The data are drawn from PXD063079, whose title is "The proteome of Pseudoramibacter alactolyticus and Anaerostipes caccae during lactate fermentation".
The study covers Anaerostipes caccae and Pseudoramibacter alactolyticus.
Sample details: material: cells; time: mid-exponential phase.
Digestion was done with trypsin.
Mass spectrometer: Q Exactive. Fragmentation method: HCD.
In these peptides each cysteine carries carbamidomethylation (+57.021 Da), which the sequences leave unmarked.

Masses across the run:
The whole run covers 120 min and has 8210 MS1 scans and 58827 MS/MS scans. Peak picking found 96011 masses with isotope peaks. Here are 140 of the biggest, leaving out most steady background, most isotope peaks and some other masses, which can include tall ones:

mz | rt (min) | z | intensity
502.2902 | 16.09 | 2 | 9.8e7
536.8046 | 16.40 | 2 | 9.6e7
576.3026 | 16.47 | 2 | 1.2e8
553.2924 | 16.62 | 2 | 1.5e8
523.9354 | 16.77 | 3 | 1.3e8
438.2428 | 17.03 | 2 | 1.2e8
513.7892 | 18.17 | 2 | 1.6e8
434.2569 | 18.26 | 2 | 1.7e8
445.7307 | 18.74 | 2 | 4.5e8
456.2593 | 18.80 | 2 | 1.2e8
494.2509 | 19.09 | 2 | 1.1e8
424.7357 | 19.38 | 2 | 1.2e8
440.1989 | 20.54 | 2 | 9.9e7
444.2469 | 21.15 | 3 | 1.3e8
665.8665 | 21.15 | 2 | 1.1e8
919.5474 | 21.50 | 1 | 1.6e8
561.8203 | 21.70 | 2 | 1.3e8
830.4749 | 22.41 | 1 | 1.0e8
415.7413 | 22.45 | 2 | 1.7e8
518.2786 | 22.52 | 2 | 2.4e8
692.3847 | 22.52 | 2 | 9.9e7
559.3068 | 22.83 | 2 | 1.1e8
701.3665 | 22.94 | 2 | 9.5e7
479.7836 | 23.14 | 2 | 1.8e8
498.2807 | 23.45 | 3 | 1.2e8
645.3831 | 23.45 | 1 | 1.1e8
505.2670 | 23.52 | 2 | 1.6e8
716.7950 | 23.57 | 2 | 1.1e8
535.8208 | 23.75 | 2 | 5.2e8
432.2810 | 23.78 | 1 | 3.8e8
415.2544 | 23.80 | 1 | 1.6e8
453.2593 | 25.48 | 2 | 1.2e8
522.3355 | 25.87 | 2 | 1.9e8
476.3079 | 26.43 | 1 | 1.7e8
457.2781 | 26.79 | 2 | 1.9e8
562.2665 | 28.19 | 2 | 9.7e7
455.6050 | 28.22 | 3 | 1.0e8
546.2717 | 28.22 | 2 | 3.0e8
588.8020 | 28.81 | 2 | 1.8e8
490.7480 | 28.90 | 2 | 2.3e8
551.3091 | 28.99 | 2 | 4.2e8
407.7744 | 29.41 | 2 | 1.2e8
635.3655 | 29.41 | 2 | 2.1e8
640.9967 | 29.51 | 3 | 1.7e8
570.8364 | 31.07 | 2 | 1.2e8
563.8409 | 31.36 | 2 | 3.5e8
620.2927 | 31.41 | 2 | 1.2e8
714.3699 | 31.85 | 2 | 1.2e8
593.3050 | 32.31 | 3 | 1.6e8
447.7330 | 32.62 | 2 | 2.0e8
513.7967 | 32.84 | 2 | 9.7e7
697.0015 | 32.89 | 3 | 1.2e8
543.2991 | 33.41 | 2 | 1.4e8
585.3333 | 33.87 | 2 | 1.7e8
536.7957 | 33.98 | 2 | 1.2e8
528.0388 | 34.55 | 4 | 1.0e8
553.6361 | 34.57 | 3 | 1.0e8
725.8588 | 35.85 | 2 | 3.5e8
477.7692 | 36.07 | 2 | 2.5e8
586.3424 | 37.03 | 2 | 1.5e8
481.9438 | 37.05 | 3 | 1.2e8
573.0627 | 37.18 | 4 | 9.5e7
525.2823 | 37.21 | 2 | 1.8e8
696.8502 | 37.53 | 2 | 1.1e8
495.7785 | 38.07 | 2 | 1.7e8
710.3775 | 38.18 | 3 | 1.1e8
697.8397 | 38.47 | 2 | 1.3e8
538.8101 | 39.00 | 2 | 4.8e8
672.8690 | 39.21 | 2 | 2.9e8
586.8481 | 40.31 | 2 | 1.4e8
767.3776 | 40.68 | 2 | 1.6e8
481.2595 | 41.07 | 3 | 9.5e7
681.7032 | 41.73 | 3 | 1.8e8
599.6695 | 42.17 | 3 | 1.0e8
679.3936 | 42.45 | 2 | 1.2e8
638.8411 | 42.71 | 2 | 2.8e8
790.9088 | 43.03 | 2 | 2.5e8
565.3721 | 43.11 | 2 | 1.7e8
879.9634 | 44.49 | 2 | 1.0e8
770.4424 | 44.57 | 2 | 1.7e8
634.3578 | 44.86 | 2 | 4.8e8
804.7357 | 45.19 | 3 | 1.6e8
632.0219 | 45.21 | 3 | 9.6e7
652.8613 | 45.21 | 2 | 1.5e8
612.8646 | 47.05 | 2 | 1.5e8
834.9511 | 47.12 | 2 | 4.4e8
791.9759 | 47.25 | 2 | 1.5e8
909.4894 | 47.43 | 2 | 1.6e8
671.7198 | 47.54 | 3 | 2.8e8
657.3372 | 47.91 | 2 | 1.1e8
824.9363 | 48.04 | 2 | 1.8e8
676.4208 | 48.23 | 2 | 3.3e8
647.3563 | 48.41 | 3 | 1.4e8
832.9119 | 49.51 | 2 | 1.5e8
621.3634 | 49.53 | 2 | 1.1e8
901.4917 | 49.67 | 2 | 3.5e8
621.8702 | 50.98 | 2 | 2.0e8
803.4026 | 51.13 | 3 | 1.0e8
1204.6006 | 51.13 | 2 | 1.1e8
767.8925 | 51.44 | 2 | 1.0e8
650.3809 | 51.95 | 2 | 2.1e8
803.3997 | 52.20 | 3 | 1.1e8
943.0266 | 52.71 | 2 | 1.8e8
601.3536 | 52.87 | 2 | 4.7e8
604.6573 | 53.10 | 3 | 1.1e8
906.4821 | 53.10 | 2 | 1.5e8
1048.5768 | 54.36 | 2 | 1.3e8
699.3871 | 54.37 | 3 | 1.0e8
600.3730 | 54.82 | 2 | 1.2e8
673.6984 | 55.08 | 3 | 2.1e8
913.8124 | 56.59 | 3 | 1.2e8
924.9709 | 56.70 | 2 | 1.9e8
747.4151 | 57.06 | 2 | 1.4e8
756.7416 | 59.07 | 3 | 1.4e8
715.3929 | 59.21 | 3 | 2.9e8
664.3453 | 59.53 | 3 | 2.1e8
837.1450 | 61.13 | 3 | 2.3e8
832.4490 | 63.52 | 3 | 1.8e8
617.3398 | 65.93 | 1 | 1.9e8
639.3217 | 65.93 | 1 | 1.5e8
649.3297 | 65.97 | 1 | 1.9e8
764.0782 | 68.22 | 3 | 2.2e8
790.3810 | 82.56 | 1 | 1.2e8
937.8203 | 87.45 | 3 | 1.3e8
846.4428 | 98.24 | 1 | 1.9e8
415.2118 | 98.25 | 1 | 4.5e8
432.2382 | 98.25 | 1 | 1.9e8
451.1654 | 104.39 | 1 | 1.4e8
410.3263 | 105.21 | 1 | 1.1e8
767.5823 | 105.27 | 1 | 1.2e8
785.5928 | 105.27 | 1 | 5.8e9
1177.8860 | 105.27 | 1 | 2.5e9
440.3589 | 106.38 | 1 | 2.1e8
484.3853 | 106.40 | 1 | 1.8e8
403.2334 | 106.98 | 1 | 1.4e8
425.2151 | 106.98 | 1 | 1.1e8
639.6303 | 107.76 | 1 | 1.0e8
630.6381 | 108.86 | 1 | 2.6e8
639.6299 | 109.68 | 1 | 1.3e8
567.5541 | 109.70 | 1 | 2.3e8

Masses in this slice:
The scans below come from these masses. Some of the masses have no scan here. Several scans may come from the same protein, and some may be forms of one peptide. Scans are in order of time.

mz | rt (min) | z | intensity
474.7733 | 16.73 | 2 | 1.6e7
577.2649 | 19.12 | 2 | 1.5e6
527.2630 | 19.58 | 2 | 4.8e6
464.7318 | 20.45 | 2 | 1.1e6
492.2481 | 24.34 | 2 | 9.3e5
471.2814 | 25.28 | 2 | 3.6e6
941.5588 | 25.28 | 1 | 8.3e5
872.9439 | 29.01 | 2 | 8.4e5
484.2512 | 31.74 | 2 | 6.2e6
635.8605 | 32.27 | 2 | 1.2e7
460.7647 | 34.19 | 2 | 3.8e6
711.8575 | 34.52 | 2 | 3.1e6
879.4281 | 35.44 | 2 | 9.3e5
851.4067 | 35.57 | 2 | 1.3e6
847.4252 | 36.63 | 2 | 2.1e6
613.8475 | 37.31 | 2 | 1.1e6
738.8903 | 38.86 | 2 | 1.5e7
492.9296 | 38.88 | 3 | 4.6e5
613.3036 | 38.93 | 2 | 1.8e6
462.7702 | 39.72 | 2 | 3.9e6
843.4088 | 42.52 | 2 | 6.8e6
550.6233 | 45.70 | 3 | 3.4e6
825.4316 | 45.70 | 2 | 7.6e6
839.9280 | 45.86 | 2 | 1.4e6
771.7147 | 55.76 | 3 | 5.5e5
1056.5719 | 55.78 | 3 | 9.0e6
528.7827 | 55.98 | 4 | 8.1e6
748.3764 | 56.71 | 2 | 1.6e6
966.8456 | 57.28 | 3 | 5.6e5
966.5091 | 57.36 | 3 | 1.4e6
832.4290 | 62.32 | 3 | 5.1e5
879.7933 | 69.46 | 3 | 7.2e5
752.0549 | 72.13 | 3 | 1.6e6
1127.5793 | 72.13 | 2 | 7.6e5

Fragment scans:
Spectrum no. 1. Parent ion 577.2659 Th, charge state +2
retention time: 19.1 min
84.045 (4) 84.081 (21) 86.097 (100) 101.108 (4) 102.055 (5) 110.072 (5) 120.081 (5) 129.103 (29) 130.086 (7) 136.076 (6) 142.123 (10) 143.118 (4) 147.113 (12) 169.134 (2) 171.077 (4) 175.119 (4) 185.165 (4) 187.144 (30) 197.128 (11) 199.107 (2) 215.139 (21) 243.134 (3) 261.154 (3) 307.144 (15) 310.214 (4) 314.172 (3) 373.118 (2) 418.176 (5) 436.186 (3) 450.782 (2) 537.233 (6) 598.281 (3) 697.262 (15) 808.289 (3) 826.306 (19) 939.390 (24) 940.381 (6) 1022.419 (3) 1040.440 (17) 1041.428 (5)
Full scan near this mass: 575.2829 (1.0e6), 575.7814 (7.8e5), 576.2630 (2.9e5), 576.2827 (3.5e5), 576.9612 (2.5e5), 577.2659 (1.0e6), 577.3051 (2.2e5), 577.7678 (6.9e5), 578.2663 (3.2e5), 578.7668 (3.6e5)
Rank 1: ITLECTECK (almost certain, 99%)
Source protein: Large ribosomal subunit protein bL33 (rpmG, B0MHA7, Anaerostipes caccae)
Labelled peaks: 86.097 (immonium L/I); 187.144 (a2); 129.103 (y1-H2O); 939.390 (y7); 84.081 (immonium K-NH3); 215.139 (b2); 826.306 (y6); 1040.440 (y8); 307.144 (y2); 697.262 (y5); 147.113 (y1); 197.128 (b2-H2O); 130.086 (y1-NH3); 537.233 (y4); 418.176 (y3-H2O); 102.055 (immonium E); 310.214 (b3-H2O); 84.045 (immonium E-H2O); 101.108 (immonium K); 243.134 (internal LE); 808.289 (y6-H2O); 436.186 (y3); 1022.419 (y8-H2O)

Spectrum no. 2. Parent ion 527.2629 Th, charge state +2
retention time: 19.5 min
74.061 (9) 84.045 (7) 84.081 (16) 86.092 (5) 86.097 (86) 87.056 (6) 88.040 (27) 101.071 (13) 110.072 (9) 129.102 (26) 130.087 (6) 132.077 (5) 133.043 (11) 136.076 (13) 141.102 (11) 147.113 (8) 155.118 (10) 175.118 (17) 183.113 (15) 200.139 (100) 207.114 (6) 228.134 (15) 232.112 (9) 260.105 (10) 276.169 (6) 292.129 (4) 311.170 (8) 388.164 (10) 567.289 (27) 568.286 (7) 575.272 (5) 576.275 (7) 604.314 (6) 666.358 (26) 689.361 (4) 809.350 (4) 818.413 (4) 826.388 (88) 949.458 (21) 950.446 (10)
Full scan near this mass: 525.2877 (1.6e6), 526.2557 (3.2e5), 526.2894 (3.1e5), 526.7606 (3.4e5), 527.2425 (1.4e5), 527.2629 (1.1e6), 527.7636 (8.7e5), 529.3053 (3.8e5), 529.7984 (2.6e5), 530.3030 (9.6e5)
Rank 1: NICVYQTR (almost certain, 99%)
Source protein: Cof-like hydrolase (ANACAC_00388, B0MA15, Anaerostipes caccae)
Labelled peaks: 200.139 (a2); 826.388 (y6); 86.097 (immonium L/I); 567.289 (y4); 666.358 (y5); 175.118 (y1); 228.134 (b2); 136.076 (immonium Y); 101.071 (immonium Q); 133.043 (immonium C(cam)); 260.105 (internal CV); 388.164 (b3); 232.112 (internal CV-CO); 74.061 (immonium T); 84.045 (immonium Q-NH3); 87.056 (a1); 276.169 (y2); 292.129 (internal YQ)

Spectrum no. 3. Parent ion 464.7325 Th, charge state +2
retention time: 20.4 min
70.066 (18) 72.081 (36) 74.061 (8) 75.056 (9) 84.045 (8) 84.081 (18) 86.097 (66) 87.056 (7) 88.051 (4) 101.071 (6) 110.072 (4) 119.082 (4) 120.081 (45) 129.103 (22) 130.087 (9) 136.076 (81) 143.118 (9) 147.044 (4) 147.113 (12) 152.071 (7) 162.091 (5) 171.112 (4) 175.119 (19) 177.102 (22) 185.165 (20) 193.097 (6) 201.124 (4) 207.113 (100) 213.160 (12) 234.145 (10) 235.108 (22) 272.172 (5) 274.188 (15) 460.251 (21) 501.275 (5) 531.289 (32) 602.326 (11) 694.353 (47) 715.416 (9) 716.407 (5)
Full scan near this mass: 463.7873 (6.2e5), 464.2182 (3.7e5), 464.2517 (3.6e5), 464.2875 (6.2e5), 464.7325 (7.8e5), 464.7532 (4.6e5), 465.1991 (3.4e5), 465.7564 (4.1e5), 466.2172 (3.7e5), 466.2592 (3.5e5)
Rank 1: SFYAGEVR (almost certain, 99%)
Source protein: ATP synthase epsilon chain (atpC, B0MFM4, Anaerostipes caccae)
Labelled peaks: 207.113 (a2); 136.076 (immonium Y); 694.353 (y6); 120.081 (immonium F); 72.081 (immonium V); 531.289 (y5); 235.108 (b2); 460.251 (y4); 175.119 (y1); 274.188 (y2); 84.045 (immonium E-H2O)

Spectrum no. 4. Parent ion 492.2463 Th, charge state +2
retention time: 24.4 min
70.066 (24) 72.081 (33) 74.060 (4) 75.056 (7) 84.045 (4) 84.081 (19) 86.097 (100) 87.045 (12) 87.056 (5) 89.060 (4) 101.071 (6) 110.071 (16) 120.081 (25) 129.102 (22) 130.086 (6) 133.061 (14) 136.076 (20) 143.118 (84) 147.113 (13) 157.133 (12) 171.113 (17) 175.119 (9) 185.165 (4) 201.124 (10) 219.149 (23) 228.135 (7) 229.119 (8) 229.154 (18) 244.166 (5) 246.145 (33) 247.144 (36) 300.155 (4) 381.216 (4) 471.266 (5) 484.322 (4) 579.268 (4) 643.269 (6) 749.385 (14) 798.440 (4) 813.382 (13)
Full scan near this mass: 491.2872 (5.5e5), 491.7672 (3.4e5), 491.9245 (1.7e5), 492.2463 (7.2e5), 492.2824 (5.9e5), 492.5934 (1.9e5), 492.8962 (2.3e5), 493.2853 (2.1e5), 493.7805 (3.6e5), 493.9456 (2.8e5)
Rank 1: GIGLM[Oxidation]DYAK (almost certain, 99%)
Source protein: Cof-like hydrolase (ANACAC_00388, B0MA15, Anaerostipes caccae)
Labelled peaks: 86.097 (immonium L/I); 143.118 (a2); 129.102 (y1-H2O); 136.076 (immonium Y); 84.081 (immonium K-NH3); 171.113 (b2); 749.385 (y7-CH4SO); 813.382 (y7); 147.113 (y1); 201.124 (y2-NH3); 228.135 (b3); 130.086 (y1-NH3); 381.216 (y3)

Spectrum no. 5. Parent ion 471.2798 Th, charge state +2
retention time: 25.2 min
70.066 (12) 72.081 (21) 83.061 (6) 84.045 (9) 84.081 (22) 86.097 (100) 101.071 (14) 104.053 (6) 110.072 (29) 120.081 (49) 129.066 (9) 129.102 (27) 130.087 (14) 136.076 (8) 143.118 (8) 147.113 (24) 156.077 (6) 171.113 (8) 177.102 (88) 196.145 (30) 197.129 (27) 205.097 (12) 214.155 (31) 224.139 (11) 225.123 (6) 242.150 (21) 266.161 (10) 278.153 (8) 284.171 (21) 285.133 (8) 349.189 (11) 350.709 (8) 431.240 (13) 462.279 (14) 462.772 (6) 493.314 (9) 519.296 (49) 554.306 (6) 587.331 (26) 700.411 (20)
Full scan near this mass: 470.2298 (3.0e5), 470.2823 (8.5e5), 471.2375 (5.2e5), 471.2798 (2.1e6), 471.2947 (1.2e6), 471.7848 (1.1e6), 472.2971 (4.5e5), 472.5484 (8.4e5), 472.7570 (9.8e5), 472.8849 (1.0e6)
Rank 1: QILGVFHK (highly likely, 90%)
Source protein: Cof-like hydrolase (ANACAC_00388, B0MA15, Anaerostipes caccae)
Labelled peaks: 86.097 (immonium L/I); 120.081 (immonium F); 214.155 (a2); 110.072 (immonium H); 129.102 (y1-H2O); 587.331 (y5); 147.113 (y1); 84.081 (immonium K-NH3); 284.171 (y2); 242.150 (b2); 72.081 (immonium V); 700.411 (y6); 130.087 (y1-NH3); 462.279 (precursor-H2O 2+); 101.071 (a1); 431.240 (y3); 224.139 (b2-H2O); 266.161 (y2-H2O); 493.314 (b5-H2O); 84.045 (immonium Q-NH3); 285.133 (internal FH); 171.113 (internal LG); 143.118 (internal LG-CO); 350.709 (y6 2+); 462.772 (precursor-NH3 2+); 225.123 (b2-NH3)

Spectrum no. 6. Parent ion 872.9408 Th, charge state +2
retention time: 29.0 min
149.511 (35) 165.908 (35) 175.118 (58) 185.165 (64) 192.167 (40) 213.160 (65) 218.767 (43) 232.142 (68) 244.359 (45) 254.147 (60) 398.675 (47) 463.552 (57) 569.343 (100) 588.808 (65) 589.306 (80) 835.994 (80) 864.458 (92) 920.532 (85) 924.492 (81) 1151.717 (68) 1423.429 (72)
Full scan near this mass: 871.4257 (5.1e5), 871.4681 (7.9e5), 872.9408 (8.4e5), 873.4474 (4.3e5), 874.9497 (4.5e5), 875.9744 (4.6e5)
Rank 1: unidentified

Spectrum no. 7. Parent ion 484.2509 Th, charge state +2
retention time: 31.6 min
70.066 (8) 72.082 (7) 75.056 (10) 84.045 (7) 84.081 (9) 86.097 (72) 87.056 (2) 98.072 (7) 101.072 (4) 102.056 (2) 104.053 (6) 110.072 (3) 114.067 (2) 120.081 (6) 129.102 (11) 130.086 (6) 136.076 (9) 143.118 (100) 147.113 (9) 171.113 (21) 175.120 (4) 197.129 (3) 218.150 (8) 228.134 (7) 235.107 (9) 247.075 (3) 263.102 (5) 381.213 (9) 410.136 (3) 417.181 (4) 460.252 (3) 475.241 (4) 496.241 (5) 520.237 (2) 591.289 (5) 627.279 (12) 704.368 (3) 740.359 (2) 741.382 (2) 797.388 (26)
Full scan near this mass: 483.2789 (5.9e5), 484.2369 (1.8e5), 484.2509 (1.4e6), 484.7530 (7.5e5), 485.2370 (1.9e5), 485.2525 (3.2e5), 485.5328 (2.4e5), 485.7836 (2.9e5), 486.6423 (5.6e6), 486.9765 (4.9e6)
Against scan 4, this peptide measures about 15.99 Da lighter. Shared peaks include scan 4's b2, b3, y1 and y3. Shifted by that mass: scan 4's y7 to 797.388.
Rank 1: GIGLMDYAK (almost certain, 99%)
Source protein: Cof-like hydrolase (ANACAC_00388, B0MA15, Anaerostipes caccae)
Labelled peaks: 143.118 (a2); 86.097 (immonium L/I); 797.388 (y7); 171.113 (b2); 627.279 (y5); 129.102 (y1-H2O); 136.076 (immonium Y); 381.213 (y3); 235.107 (internal YA); 147.113 (y1); 84.081 (immonium K-NH3); 218.150 (y2); 228.134 (b3); 130.086 (y1-NH3); 104.053 (immonium M); 496.241 (y4); 417.181 (internal GLMD); 475.241 (precursor-H2O 2+); 410.136 (internal MDY); 247.075 (internal MD); 740.359 (y6)

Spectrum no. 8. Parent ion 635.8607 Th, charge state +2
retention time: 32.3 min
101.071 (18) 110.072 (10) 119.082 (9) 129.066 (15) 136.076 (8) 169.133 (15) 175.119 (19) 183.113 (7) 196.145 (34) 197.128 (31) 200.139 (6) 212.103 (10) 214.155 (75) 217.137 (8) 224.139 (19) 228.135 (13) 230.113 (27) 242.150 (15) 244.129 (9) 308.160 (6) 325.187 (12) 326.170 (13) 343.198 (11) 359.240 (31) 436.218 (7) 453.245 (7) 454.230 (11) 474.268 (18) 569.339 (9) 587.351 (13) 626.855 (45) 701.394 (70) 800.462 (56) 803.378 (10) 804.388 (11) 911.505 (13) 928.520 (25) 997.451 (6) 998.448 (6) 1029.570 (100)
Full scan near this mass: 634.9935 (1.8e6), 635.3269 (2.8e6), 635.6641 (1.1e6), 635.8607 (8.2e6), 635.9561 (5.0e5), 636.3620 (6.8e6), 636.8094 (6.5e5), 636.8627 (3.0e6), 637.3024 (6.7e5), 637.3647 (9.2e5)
Rank 1: QITQVNIDAIR (almost certain, 99%)
Source protein: Cof-like hydrolase (ANACAC_00388, B0MA15, Anaerostipes caccae)
Labelled peaks: 1029.570 (y9); 214.155 (a2); 701.394 (y6); 800.462 (y7); 626.855 (precursor-H2O 2+); 359.240 (y3); 230.113 (internal TQ); 928.520 (y8); 175.119 (y1); 224.139 (b2-H2O); 101.071 (a1); 474.268 (y4); 242.150 (b2); 326.170 (b3-NH3); 587.351 (y5); 228.135 (internal QV); 325.187 (b3-H2O); 454.230 (b4-NH3); 343.198 (b3); 212.103 (internal TQ-H2O); 569.339 (y5-H2O); 453.245 (b4-H2O); 200.139 (internal QV-CO)

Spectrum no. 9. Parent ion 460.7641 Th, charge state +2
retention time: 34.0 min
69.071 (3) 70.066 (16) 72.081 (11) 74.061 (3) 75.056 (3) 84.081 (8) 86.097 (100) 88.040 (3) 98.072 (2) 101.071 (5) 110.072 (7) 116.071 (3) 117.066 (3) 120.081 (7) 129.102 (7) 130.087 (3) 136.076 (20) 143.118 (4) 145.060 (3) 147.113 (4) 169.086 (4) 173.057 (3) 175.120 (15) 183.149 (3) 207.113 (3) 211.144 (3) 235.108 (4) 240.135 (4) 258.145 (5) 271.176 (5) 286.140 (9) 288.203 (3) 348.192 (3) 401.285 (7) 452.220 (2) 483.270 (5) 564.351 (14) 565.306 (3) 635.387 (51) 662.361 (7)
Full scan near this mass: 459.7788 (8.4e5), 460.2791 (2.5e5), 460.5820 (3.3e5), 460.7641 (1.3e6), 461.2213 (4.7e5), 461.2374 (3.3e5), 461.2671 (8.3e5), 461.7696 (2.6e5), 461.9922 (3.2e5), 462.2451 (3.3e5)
Rank 1: DGIAYIIR (almost certain, 99%)
Source protein: Cof-like hydrolase (ANACAC_00388, B0MA15, Anaerostipes caccae)
Labelled peaks: 86.097 (immonium L/I); 635.387 (y5); 136.076 (immonium Y); 175.120 (y1); 564.351 (y4); 286.140 (b3); 401.285 (y3); 258.145 (a3); 271.176 (y2-NH3); 235.108 (internal AY); 88.040 (a1); 173.057 (b2); 145.060 (a2); 207.113 (internal AY-CO); 288.203 (y2); 348.192 (internal IAY)

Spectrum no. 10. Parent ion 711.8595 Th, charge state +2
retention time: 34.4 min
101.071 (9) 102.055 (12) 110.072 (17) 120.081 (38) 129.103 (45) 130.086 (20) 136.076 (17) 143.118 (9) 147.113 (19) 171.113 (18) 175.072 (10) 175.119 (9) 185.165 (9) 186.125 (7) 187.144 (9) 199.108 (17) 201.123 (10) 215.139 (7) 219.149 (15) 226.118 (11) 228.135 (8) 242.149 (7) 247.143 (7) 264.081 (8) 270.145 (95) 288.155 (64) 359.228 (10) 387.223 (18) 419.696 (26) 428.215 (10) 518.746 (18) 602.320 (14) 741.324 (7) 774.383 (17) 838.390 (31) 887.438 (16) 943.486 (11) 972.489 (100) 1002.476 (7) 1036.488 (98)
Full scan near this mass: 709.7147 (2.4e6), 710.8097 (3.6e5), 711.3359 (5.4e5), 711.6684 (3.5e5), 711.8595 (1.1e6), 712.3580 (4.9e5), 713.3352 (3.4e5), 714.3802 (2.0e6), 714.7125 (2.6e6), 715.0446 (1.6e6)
Rank 1: SSLVPTPFSQM[Oxidation]GR (almost certain, 99%)
Source protein: Cof-like hydrolase (ANACAC_00388, B0MA15, Anaerostipes caccae)
Labelled peaks: 972.489 (y9-CH4SO); 1036.488 (y9); 270.145 (b3-H2O); 288.155 (b3); 120.081 (immonium F); 838.390 (y7); 419.696 (y7 2+); 171.113 (internal PT-CO); 518.746 (y9 2+); 387.223 (b4); 199.108 (internal PT); 201.123 (internal SL); 359.228 (a4); 175.072 (b2); 175.119 (y1); 101.071 (immonium Q); 741.324 (y6)

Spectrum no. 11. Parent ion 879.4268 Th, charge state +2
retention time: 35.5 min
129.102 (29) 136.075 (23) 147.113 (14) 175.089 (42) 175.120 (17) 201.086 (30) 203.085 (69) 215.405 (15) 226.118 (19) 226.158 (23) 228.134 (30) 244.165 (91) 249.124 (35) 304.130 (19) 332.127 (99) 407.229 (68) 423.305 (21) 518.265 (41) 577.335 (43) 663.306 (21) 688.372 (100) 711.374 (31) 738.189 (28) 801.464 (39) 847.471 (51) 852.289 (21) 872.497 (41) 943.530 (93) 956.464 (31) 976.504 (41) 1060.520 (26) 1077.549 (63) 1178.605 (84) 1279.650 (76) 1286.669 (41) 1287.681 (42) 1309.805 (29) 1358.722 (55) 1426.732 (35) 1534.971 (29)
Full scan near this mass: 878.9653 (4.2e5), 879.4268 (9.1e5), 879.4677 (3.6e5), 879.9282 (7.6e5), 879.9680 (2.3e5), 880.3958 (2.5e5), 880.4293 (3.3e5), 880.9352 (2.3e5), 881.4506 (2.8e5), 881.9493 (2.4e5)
Rank 1: MAEFTTTEGNVGIYPK (almost certain, 99%)
Source protein: ATP synthase epsilon chain (atpC, B0MFM4, Anaerostipes caccae)
Labelled peaks: 332.127 (b3); 244.165 (y2); 1178.605 (y11); 1279.650 (y12); 203.085 (b2); 407.229 (y3); 1077.549 (y10); 847.471 (y8); 577.335 (y5); 175.089 (a2); 976.504 (y9); 249.124 (internal FT); 1426.732 (y13); 201.086 (internal AE); 129.102 (y1-H2O); 136.075 (immonium Y); 304.130 (a3); 147.113 (y1)

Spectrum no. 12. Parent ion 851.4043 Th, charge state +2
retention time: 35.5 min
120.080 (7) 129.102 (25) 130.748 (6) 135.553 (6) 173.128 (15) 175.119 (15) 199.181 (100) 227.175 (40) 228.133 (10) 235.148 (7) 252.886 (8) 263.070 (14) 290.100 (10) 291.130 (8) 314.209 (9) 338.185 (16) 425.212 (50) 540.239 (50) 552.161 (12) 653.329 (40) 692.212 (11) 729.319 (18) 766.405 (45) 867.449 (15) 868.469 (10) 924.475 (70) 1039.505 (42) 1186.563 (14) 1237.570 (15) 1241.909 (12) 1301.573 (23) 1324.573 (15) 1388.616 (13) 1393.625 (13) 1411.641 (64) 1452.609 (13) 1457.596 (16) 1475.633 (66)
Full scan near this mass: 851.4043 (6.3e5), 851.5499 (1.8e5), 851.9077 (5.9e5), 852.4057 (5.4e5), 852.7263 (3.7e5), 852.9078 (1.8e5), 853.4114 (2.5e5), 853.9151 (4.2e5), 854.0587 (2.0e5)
Rank 1: LISSDM[Oxidation]DGTLLDSYR (almost certain, 99%)
Source protein: Cof-like hydrolase (ANACAC_00388, B0MA15, Anaerostipes caccae)
Labelled peaks: 199.181 (a2); 924.475 (y8); 1475.633 (y13); 1411.641 (y13-CH4SO); 425.212 (y3); 540.239 (y4); 766.405 (y6); 1039.505 (y9); 227.175 (b2); 653.329 (y5); 1301.573 (y11); 729.319 (y13-H2O 2+); 1457.596 (y13-H2O); 338.185 (y2); 1237.570 (y11-CH4SO); 867.449 (y7); 175.119 (y1); 263.070 (internal DM[Oxidation]); 1186.563 (y10); 1388.616 (y12); 290.100 (internal SSD); 314.209 (b3)

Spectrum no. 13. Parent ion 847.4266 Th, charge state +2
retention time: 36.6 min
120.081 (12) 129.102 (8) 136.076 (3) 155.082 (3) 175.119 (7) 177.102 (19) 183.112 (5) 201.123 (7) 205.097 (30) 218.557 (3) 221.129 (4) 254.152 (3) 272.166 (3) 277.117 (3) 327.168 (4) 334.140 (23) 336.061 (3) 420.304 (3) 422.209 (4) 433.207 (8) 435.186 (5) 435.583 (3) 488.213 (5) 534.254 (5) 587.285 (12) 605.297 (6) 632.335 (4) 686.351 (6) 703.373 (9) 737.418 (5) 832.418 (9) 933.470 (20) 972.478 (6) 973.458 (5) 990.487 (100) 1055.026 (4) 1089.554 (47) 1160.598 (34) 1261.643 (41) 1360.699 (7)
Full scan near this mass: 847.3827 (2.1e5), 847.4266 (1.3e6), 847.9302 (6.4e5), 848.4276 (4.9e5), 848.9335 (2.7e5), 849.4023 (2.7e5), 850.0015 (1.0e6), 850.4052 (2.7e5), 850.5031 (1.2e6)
Rank 1: GFEVTAVGTEANETLR (almost certain, 99%)
Source protein: PTS system glucitol/sorbitol-specific IIA component (ANACAC_02587, B0MG77, Anaerostipes caccae)
Labelled peaks: 990.487 (y9); 1089.554 (y10); 1261.643 (y12); 1160.598 (y11); 205.097 (b2); 334.140 (b3); 933.470 (y8); 177.102 (a2); 120.081 (immonium F); 587.285 (b6-H2O); 832.418 (y7); 703.373 (y6); 433.207 (b4); 175.119 (y1); 201.123 (internal VT); 1360.699 (y13); 686.351 (b7-H2O); 972.478 (y9-H2O); 605.297 (b6); 973.458 (b10-H2O); 534.254 (b5); 183.112 (internal VT-H2O); 632.335 (y5); 277.117 (internal FE)

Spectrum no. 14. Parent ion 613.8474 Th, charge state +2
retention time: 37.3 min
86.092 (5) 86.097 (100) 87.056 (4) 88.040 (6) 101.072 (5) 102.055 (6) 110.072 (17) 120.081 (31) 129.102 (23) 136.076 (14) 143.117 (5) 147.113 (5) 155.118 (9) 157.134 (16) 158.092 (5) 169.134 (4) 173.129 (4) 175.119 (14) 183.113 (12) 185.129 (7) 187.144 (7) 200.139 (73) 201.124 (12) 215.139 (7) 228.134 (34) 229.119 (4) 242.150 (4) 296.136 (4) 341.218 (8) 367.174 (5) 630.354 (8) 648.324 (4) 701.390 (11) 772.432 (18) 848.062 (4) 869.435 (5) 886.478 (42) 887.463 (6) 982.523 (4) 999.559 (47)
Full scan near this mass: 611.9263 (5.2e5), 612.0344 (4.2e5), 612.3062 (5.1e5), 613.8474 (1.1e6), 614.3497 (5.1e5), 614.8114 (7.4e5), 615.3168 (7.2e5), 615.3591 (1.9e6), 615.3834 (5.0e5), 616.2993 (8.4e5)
Rank 1: NILNAANEVIR (almost certain, 99%)
Source protein: ATP-dependent DNA helicase (ANACAC_03698, B0MJ86, Anaerostipes caccae)
Labelled peaks: 86.097 (immonium L/I); 200.139 (a2); 999.559 (y9); 886.478 (y8); 228.134 (b2); 772.432 (y7); 175.119 (y1); 201.124 (internal EV-CO); 701.390 (y6); 630.354 (y5); 341.218 (b3); 102.055 (immonium E); 158.092 (y1-NH3); 229.119 (internal EV); 87.056 (a1); 982.523 (y9-NH3)

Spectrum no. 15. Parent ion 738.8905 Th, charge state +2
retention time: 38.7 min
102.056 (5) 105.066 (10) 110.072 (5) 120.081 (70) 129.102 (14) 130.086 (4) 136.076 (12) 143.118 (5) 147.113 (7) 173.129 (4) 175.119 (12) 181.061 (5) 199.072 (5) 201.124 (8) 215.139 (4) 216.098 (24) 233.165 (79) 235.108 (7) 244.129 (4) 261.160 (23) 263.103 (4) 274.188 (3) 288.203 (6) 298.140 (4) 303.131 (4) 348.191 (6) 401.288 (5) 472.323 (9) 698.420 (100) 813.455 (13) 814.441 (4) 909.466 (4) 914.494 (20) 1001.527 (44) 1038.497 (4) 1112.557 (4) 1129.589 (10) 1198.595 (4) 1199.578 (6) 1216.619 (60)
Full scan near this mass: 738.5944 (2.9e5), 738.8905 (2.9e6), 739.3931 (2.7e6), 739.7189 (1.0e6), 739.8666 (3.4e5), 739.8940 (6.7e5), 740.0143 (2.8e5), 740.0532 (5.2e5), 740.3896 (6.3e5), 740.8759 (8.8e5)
Rank 1: FISQSTDPEALLR (almost certain, 99%)
Source protein: Cof-like hydrolase (ANACAC_00388, B0MA15, Anaerostipes caccae)
Labelled peaks: 698.420 (y6); 233.165 (a2); 120.081 (immonium F); 1216.619 (y11); 1001.527 (y9); 216.098 (internal SQ); 261.160 (b2); 914.494 (y8); 813.455 (y7); 175.119 (y1); 1129.589 (y10); 472.323 (y4); 201.124 (internal IS); 348.191 (b3); 288.203 (y2); 102.056 (immonium E); 401.288 (y3); 303.131 (internal SQS); 1112.557 (y10-NH3); 298.140 (internal PEA); 173.129 (internal IS-CO)

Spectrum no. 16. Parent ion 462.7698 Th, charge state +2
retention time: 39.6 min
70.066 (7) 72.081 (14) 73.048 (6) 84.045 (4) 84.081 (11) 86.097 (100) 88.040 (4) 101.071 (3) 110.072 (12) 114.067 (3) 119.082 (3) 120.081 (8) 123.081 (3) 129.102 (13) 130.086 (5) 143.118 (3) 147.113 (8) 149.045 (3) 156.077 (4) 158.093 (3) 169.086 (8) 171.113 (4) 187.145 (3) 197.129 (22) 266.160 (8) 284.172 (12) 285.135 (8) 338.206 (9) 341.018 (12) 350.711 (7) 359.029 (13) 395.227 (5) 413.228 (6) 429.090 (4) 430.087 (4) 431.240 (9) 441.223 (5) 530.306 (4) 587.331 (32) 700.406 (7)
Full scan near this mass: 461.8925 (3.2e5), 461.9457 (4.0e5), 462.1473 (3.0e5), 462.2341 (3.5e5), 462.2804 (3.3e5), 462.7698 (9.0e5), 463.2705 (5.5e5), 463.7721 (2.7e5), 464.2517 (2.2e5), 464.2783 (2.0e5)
Relative to scan 5, the neutral mass is about 17.02 Da lighter. The peaks in common include that scan's y1, y2, y3, y5, y6 and y6 2+.
Rank 1: [Gln->pyro-Glu]-QILGVFHK (almost certain, 99%)
Source protein: Cof-like hydrolase (ANACAC_00388, B0MA15, Anaerostipes caccae)
Labelled peaks: 86.097 (immonium L/I); 587.331 (y5); 197.129 (a2); 72.081 (immonium V); 129.102 (y1-H2O); 110.072 (immonium H); 284.172 (y2); 84.081 (immonium K-NH3); 431.240 (y3); 338.206 (b3); 120.081 (immonium F); 285.135 (internal FH); 147.113 (y1); 266.160 (y2-H2O); 350.711 (y6 2+); 700.406 (y6); 413.228 (y3-H2O); 395.227 (b4); 441.223 (internal GVFH); 130.086 (y1-NH3); 171.113 (internal LG); 84.045 (a1); 530.306 (y4); 101.071 (immonium Q); 143.118 (internal LG-CO)

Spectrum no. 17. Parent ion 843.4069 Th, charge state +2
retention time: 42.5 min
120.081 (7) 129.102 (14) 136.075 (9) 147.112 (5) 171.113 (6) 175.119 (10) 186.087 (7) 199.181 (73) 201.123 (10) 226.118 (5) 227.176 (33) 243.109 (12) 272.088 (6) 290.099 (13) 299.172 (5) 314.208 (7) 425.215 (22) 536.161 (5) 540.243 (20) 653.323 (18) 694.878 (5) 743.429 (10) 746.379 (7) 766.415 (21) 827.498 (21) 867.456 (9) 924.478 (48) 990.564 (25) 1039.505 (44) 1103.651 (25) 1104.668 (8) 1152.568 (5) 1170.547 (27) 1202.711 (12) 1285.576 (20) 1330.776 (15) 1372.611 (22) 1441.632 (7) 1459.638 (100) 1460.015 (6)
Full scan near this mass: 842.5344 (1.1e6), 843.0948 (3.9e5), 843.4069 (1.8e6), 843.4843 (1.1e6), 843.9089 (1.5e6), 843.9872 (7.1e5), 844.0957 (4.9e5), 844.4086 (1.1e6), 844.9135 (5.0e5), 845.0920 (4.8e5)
Against scan 12, the neutral mass is about 15.99 Da lighter. Shared peaks include that scan's y1, y3, y4, y5, y6, y7, y8 and y9. Moved by the same mass: that scan's y10 to 1170.547, y11 to 1285.576, y12 to 1372.611, y13 to 1459.638.
Rank 1: LISSDMDGTLLDSYR (almost certain, 99%)
Source protein: Cof-like hydrolase (ANACAC_00388, B0MA15, Anaerostipes caccae)
Labelled peaks: 1459.638 (y13); 199.181 (a2); 924.478 (y8); 1039.505 (y9); 227.176 (b2); 1170.547 (y10); 1372.611 (y12); 425.215 (y3); 766.415 (y6); 540.243 (y4); 1285.576 (y11); 653.323 (y5); 290.099 (internal SSD); 201.123 (internal IS); 175.119 (y1); 867.456 (y7); 136.075 (immonium Y); 314.208 (b3); 1441.632 (y13-H2O); 272.088 (internal SSD-H2O)
Further peaks fit a co-eluting peptide: GQGIQVIYGPQVSVIK (2+, m/z 843.49): 147.112 (y1); 186.087 (b2); 243.109 (b3); 827.498 (y8); 990.564 (y9); 1103.651 (y10); 1202.711 (y11); 1330.776 (y12)

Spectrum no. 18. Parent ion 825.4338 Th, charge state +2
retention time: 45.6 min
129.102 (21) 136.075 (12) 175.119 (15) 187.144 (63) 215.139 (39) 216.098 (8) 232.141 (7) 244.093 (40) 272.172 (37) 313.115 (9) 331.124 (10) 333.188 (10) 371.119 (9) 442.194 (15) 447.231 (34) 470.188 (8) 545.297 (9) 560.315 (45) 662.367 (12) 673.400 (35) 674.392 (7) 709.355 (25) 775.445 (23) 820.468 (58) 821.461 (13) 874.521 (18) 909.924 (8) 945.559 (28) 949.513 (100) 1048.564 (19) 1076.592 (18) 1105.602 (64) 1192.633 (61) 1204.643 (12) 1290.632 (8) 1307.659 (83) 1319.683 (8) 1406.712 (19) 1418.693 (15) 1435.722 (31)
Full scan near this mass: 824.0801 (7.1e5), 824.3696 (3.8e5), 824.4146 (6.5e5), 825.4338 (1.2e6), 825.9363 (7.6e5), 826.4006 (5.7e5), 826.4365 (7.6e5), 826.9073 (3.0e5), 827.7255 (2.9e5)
Rank 1: TLQDSGVEFIINTGR (almost certain, 99%)
Source protein: Cof-like hydrolase (ANACAC_00388, B0MA15, Anaerostipes caccae)
Labelled peaks: 949.513 (y8); 1307.659 (y12); 1105.602 (y10); 187.144 (a2); 1192.633 (y11); 820.468 (y7); 560.315 (y5); 244.093 (internal QD); 215.139 (b2); 673.400 (y6); 447.231 (y4); 1435.722 (y13); 709.355 (y13-H2O 2+); 175.119 (y1); 333.188 (y3); 331.124 (internal QDS); 313.115 (internal QDS-H2O); 1290.632 (y12-NH3); 216.098 (internal NT); 232.141 (y2)

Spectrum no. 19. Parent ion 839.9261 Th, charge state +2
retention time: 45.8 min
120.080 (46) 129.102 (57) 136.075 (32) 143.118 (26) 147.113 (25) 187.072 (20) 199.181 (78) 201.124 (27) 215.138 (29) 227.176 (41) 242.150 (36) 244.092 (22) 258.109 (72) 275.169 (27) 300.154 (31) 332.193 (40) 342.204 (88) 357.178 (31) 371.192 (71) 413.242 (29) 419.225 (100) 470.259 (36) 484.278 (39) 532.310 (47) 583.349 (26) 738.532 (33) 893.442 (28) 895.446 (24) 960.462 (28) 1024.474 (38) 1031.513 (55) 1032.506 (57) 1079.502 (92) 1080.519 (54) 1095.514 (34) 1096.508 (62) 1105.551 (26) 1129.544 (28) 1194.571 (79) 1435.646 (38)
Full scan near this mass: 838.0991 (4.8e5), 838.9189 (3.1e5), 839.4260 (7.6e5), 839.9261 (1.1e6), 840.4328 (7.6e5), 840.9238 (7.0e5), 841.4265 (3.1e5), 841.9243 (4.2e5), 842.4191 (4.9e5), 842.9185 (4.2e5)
Rank 1: unassigned

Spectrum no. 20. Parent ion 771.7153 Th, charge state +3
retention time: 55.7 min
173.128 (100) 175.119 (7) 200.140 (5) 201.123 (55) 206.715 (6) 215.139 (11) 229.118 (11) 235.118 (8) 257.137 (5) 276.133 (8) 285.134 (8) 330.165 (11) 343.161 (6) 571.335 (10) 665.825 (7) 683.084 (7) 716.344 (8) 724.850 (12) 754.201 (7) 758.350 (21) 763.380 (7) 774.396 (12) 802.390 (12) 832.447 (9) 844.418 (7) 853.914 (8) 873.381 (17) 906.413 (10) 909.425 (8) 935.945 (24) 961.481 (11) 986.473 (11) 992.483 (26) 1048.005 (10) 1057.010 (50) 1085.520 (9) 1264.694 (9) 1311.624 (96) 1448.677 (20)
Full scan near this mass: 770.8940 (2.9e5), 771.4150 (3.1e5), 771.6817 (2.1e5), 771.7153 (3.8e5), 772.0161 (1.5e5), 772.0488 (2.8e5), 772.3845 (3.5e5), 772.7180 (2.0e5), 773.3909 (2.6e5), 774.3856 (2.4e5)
Rank 1: TVELFQFHPEVLDYYQER (almost certain, 99%)
Source protein: ATP-dependent DNA helicase (ANACAC_03698, B0MJ86, Anaerostipes caccae)
Labelled peaks: 173.128 (a2); 1311.624 (y10); 201.123 (b2); 1057.010 (y16 2+); 992.483 (y15 2+); 935.945 (y14 2+); 758.350 (y5); 1448.677 (y11); 873.381 (y6); 724.850 (y11 2+); 330.165 (b3); 986.473 (y7); 229.118 (internal VE); 1048.005 (y16-H2O 2+); 1085.520 (y8); 235.118 (internal HP); 285.134 (internal FH); 276.133 (internal FQ); 716.344 (y11-NH3 2+); 175.119 (y1)

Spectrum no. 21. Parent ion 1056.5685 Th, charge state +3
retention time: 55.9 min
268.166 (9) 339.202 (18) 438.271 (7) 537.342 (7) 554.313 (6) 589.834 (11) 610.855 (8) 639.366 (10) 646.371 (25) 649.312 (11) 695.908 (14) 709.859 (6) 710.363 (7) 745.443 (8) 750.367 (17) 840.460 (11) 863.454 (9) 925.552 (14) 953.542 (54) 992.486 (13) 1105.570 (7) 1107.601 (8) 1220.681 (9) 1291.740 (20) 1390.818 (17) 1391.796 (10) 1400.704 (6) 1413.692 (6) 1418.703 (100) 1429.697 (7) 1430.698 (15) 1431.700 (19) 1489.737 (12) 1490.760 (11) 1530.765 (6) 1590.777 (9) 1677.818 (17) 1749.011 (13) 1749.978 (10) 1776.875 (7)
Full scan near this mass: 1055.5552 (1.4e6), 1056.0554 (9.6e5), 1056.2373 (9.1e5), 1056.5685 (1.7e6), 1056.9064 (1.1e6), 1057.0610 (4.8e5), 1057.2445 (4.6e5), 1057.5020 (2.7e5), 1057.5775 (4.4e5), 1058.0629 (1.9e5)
Rank 1: LRAELEQIPGLAVVSTAPTDIEITSSEAQK via the M+1 peak (almost certain, 99%)
Source protein: Cof-like hydrolase (ANACAC_00388, B0MA15, Anaerostipes caccae)
Labelled peaks: 1418.703 (y13); 953.542 (b8); 646.371 (b12 2+); 1291.740 (b12); 339.202 (internal QIP); 1677.818 (y16); 750.367 (y7); 1390.818 (b13); 695.908 (b13 2+); 925.552 (a8); 1749.011 (b17); 992.486 (y9); 1489.737 (y14); 649.312 (y6); 840.460 (b7); 863.454 (y8); 1220.681 (b11); 268.166 (internal IPG); 1590.777 (y15); 1107.601 (b10); 745.443 (b14 2+); 610.855 (b11 2+); 1105.570 (y10); 438.271 (internal PGLAV); 1776.875 (y17); 537.342 (internal PGLAVV); 710.363 (y13 2+ isotope); 709.859 (y13 2+); 554.313 (b10 2+); 1400.704 (y13-H2O)

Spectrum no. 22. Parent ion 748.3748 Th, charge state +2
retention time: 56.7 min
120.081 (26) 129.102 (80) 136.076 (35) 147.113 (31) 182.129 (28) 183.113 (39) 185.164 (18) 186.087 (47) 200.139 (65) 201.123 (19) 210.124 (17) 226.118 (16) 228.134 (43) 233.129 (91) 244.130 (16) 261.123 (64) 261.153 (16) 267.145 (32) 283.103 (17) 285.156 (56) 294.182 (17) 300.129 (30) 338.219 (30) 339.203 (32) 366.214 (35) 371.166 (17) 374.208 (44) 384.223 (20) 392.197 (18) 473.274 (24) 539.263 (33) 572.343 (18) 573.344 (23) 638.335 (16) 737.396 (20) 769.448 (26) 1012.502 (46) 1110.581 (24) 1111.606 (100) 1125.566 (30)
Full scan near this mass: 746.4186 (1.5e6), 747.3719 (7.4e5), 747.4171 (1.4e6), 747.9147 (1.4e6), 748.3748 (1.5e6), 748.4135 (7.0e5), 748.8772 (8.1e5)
Rank 1: ANNALDFDDLLFK (almost certain, 99%)
Source protein: ATP-dependent DNA helicase (ANACAC_03698, B0MJ86, Anaerostipes caccae)
Labelled peaks: 129.102 (y1-H2O); 186.087 (b2); 1012.502 (y8); 147.113 (y1); 1125.566 (y9); 300.129 (b3); 120.081 (immonium F); 294.182 (y2); 283.103 (b3-NH3); 371.166 (b4)
Further peaks fit a co-eluting peptide: QVGVPYIVVFMNK (2+, m/z 747.41): 228.134 (b2); 261.153 (y2); 285.156 (b3); 384.223 (b4); 392.197 (y3); 539.263 (y4); 638.335 (y5); 737.396 (y6)

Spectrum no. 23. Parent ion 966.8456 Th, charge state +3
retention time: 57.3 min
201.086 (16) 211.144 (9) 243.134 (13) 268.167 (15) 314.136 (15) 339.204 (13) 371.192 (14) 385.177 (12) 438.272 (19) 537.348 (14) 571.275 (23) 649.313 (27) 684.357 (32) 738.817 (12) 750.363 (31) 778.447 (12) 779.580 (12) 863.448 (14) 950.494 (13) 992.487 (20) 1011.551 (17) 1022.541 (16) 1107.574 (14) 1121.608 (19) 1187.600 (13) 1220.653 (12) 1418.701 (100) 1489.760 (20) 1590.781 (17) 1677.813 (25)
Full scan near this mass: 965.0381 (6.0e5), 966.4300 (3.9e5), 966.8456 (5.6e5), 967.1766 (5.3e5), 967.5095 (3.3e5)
Rank 1: AELEQIPGLAVVSTAPTDIEITSSEAQK via the M+1 peak (highly likely, 90%)
Source protein: Cof-like hydrolase (ANACAC_00388, B0MA15, Anaerostipes caccae)
Labelled peaks: 1418.701 (y13); 684.357 (b6); 750.363 (y7); 649.313 (y6); 1677.813 (y16); 571.275 (b5); 992.487 (y9); 1121.608 (b11); 438.272 (internal PGLAV); 1590.781 (y15); 1022.541 (b10); 201.086 (b2); 268.167 (internal IPG); 314.136 (internal PTD); 863.448 (y8); 1107.574 (y22 2+); 371.192 (internal LEQ); 243.134 (internal EL); 339.204 (internal QIP); 211.144 (internal IP)

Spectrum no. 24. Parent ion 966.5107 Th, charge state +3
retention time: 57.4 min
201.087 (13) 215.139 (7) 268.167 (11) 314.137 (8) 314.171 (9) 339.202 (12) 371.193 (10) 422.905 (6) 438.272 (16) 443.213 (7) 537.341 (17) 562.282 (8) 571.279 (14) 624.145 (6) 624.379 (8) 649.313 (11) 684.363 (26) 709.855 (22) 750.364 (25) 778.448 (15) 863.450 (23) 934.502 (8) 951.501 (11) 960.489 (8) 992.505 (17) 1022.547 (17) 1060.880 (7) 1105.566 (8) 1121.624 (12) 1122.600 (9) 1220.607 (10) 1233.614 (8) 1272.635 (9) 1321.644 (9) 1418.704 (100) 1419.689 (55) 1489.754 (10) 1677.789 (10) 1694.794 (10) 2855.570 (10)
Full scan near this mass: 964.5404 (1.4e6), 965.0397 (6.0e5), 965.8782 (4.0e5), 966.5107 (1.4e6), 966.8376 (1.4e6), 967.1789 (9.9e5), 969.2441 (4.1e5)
Rank 1: AELEQIPGLAVVSTAPTDIEITSSEAQK (almost certain, 99%)
Source protein: Cof-like hydrolase (ANACAC_00388, B0MA15, Anaerostipes caccae)
Labelled peaks: 1418.704 (y13); 684.363 (b6); 750.364 (y7); 863.450 (y8); 709.855 (y13 2+); 992.505 (y9); 1022.547 (b10); 537.341 (internal PGLAVV); 438.272 (internal PGLAV); 571.279 (b5); 201.087 (b2); 1121.624 (b11); 339.202 (internal QIP); 951.501 (b9); 649.313 (y6); 268.167 (internal IPG); 1489.754 (y14); 371.193 (internal LEQ); 1677.789 (y16); 1220.607 (y11); 314.171 (b3); 1321.644 (y12); 934.502 (b9-NH3); 562.282 (y5); 1105.566 (y10); 314.137 (internal PTD); 960.489 (precursor-H2O 3+); 215.139 (internal IT); 443.213 (b4)

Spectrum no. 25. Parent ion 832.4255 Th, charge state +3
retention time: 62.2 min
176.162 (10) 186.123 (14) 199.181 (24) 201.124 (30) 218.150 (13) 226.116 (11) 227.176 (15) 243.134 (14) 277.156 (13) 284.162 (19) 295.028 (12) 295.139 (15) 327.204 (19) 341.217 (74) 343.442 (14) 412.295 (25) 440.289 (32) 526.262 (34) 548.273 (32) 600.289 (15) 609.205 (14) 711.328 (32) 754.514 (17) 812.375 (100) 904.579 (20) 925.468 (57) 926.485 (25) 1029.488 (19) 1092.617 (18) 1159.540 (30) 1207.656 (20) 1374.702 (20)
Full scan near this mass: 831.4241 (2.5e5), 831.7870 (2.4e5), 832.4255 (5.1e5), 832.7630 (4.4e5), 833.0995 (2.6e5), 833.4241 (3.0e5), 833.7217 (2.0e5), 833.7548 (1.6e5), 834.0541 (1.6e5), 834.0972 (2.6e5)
Rank 1: LINVPGASNVLEESFITYSNEAK (highly likely, 90%)
Source protein: Putative competence-damage inducible protein (cinA, B0MJ52, Anaerostipes caccae)
Labelled peaks: 812.375 (y7); 341.217 (b3); 925.468 (y8); 526.262 (internal PGASNV); 440.289 (b4); 711.328 (y6); 548.273 (y5); 201.124 (y2-NH3); 199.181 (a2); 1207.656 (b12); 327.204 (internal INV); 227.176 (b2); 243.134 (internal LE); 218.150 (y2); 226.116 (internal PGA)

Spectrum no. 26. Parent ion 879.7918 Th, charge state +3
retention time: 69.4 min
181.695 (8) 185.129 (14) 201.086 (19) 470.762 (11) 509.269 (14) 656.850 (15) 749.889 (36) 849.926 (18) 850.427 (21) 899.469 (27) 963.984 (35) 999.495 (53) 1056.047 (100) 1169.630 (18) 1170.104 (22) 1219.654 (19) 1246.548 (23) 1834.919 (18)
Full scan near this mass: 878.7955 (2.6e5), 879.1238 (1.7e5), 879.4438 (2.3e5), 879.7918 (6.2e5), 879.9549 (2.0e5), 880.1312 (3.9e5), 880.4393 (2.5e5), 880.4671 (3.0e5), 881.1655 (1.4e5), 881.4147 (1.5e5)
Rank 1: EAVNILAEVAEWPGEIDLERVER (highly likely, 90%)
Source protein: ATP synthase epsilon chain (atpC, B0MFM4, Anaerostipes caccae)
Labelled peaks: 1056.047 (y18 2+); 999.495 (y17 2+); 749.889 (y12 2+); 963.984 (y16 2+); 899.469 (y15 2+); 850.427 (y14 2+ isotope); 201.086 (b2); 849.926 (y14 2+); 656.850 (y11 2+); 509.269 (b5-H2O); 185.129 (internal LA)

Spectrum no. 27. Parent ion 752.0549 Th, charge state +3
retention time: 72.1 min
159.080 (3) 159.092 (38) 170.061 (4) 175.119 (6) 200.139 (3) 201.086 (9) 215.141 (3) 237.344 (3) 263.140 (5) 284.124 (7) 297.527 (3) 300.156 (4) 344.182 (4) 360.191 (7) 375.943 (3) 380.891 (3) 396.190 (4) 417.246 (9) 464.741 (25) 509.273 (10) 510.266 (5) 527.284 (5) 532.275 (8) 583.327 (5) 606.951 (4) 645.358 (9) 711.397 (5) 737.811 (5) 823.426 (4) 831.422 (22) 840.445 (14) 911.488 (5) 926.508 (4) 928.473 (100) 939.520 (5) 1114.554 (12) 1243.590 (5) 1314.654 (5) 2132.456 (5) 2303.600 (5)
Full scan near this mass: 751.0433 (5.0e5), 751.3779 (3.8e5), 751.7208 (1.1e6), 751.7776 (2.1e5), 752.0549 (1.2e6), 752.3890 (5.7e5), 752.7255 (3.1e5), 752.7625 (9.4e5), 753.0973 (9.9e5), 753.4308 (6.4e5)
Rank 1: EAVNILAEVAEWPGEIDLER via the M+1 peak (almost certain, 99%)
Source protein: ATP synthase epsilon chain (atpC, B0MFM4, Anaerostipes caccae)
Labelled peaks: 928.473 (y8); 159.092 (immonium W); 464.741 (y8 2+); 831.422 (y7); 840.445 (b8); 1114.554 (y9); 509.273 (b5-H2O); 645.358 (y5); 201.086 (b2); 417.246 (y3); 532.275 (y4); 284.124 (internal PGE); 175.119 (y1); 939.520 (b9); 1243.590 (y10); 527.284 (b5); 711.397 (b7); 823.426 (b8-NH3); 396.190 (b4-H2O); 300.156 (b3)

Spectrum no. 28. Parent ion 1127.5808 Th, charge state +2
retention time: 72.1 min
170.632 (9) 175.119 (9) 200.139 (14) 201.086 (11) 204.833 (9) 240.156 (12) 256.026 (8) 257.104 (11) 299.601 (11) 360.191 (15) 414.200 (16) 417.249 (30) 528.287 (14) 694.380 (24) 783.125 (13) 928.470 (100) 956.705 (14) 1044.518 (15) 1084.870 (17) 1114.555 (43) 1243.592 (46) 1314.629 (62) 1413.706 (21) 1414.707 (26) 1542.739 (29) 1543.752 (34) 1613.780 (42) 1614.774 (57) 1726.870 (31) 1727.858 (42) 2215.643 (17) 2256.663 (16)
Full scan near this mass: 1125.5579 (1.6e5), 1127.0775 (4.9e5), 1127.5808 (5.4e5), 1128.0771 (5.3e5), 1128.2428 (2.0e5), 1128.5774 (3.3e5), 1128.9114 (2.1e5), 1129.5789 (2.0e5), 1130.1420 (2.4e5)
Rank 1: EAVNILAEVAEWPGEIDLER via the M+1 peak (almost certain, 98%)
Source protein: ATP synthase epsilon chain (atpC, B0MFM4, Anaerostipes caccae)
Labelled peaks: 928.470 (y8); 1314.629 (y11); 1614.774 (y14 isotope); 1243.592 (y10); 1114.555 (y9); 1613.780 (y14); 1543.752 (y13 isotope); 1726.870 (y15); 417.249 (y3); 1542.739 (y13); 1414.707 (y12 isotope); 694.380 (b7-NH3); 1413.706 (y12); 414.200 (b4); 201.086 (b2); 175.119 (y1)

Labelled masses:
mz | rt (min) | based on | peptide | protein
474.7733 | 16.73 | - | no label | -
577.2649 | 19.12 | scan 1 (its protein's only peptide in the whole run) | ITLECTECK | rpmG (rests on one peptide)
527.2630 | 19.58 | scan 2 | NICVYQTR | Cof-like hydrolase (B0MA15)
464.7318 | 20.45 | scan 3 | SFYAGEVR | atpC
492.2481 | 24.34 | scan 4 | GIGLM[Oxidation]DYAK | Cof-like hydrolase (B0MA15)
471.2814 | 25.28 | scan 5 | QILGVFHK | Cof-like hydrolase (B0MA15)
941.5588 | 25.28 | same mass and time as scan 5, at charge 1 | QILGVFHK | Cof-like hydrolase (B0MA15)
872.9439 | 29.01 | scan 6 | no label | -
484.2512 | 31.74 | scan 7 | GIGLMDYAK | Cof-like hydrolase (B0MA15)
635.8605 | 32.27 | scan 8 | QITQVNIDAIR | Cof-like hydrolase (B0MA15)
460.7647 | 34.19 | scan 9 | DGIAYIIR | Cof-like hydrolase (B0MA15)
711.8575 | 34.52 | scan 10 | SSLVPTPFSQM[Oxidation]GR | Cof-like hydrolase (B0MA15)
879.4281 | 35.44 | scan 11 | MAEFTTTEGNVGIYPK | atpC
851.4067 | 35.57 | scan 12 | LISSDM[Oxidation]DGTLLDSYR | Cof-like hydrolase (B0MA15)
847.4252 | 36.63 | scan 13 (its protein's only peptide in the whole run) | GFEVTAVGTEANETLR | PTS system glucitol/sorbitol-specific IIA component (B0MG77) (rests on one peptide)
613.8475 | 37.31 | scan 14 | NILNAANEVIR | ATP-dependent DNA helicase (B0MJ86)
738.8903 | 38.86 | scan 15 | FISQSTDPEALLR | Cof-like hydrolase (B0MA15)
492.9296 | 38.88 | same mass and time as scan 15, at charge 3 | FISQSTDPEALLR | Cof-like hydrolase (B0MA15)
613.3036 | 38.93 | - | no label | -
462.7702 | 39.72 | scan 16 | [Gln->pyro-Glu]-QILGVFHK | Cof-like hydrolase (B0MA15)
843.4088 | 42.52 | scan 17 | LISSDMDGTLLDSYR | Cof-like hydrolase (B0MA15)
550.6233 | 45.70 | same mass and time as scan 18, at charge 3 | TLQDSGVEFIINTGR | Cof-like hydrolase (B0MA15)
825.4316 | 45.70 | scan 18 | TLQDSGVEFIINTGR | Cof-like hydrolase (B0MA15)
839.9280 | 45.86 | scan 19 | no label | -
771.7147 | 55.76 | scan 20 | TVELFQFHPEVLDYYQER | ATP-dependent DNA helicase (B0MJ86)
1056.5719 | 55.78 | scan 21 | LRAELEQIPGLAVVSTAPTDIEITSSEAQK via the M+1 peak | Cof-like hydrolase (B0MA15)
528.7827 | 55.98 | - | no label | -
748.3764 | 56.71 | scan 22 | ANNALDFDDLLFK | ATP-dependent DNA helicase (B0MJ86)
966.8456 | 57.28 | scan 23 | AELEQIPGLAVVSTAPTDIEITSSEAQK via the M+1 peak | Cof-like hydrolase (B0MA15)
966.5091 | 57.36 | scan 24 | AELEQIPGLAVVSTAPTDIEITSSEAQK | Cof-like hydrolase (B0MA15)
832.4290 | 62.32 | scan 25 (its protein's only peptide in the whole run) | LINVPGASNVLEESFITYSNEAK | cinA (rests on one peptide)
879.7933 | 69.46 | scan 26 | EAVNILAEVAEWPGEIDLERVER | atpC
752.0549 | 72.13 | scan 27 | EAVNILAEVAEWPGEIDLER via the M+1 peak | atpC
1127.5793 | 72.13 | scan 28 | EAVNILAEVAEWPGEIDLER via the M+1 peak | atpC

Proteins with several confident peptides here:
- Scans 2, 4, 5, 7, 8, 9, 10, 12, 15, 16, 17, 18, 21, 23 and 24: 11 peptides of Cof-like hydrolase (ANACAC_00388, B0MA15, Anaerostipes caccae). These scans cover residues 4-44, 90-110, 171-222, 263-270 and 275-282 of its 294 residues.
- Scans 3, 11, 26, 27 and 28: 4 peptides of ATP synthase epsilon chain (atpC, B0MFM4, Anaerostipes caccae). These scans cover residues 16-39 and 76-98 of its 135 residues.
- Scans 14, 20 and 22: 3 peptides of ATP-dependent DNA helicase (ANACAC_03698, B0MJ86, Anaerostipes caccae). These scans cover residues 181-211 and 286-296 of its 735 residues.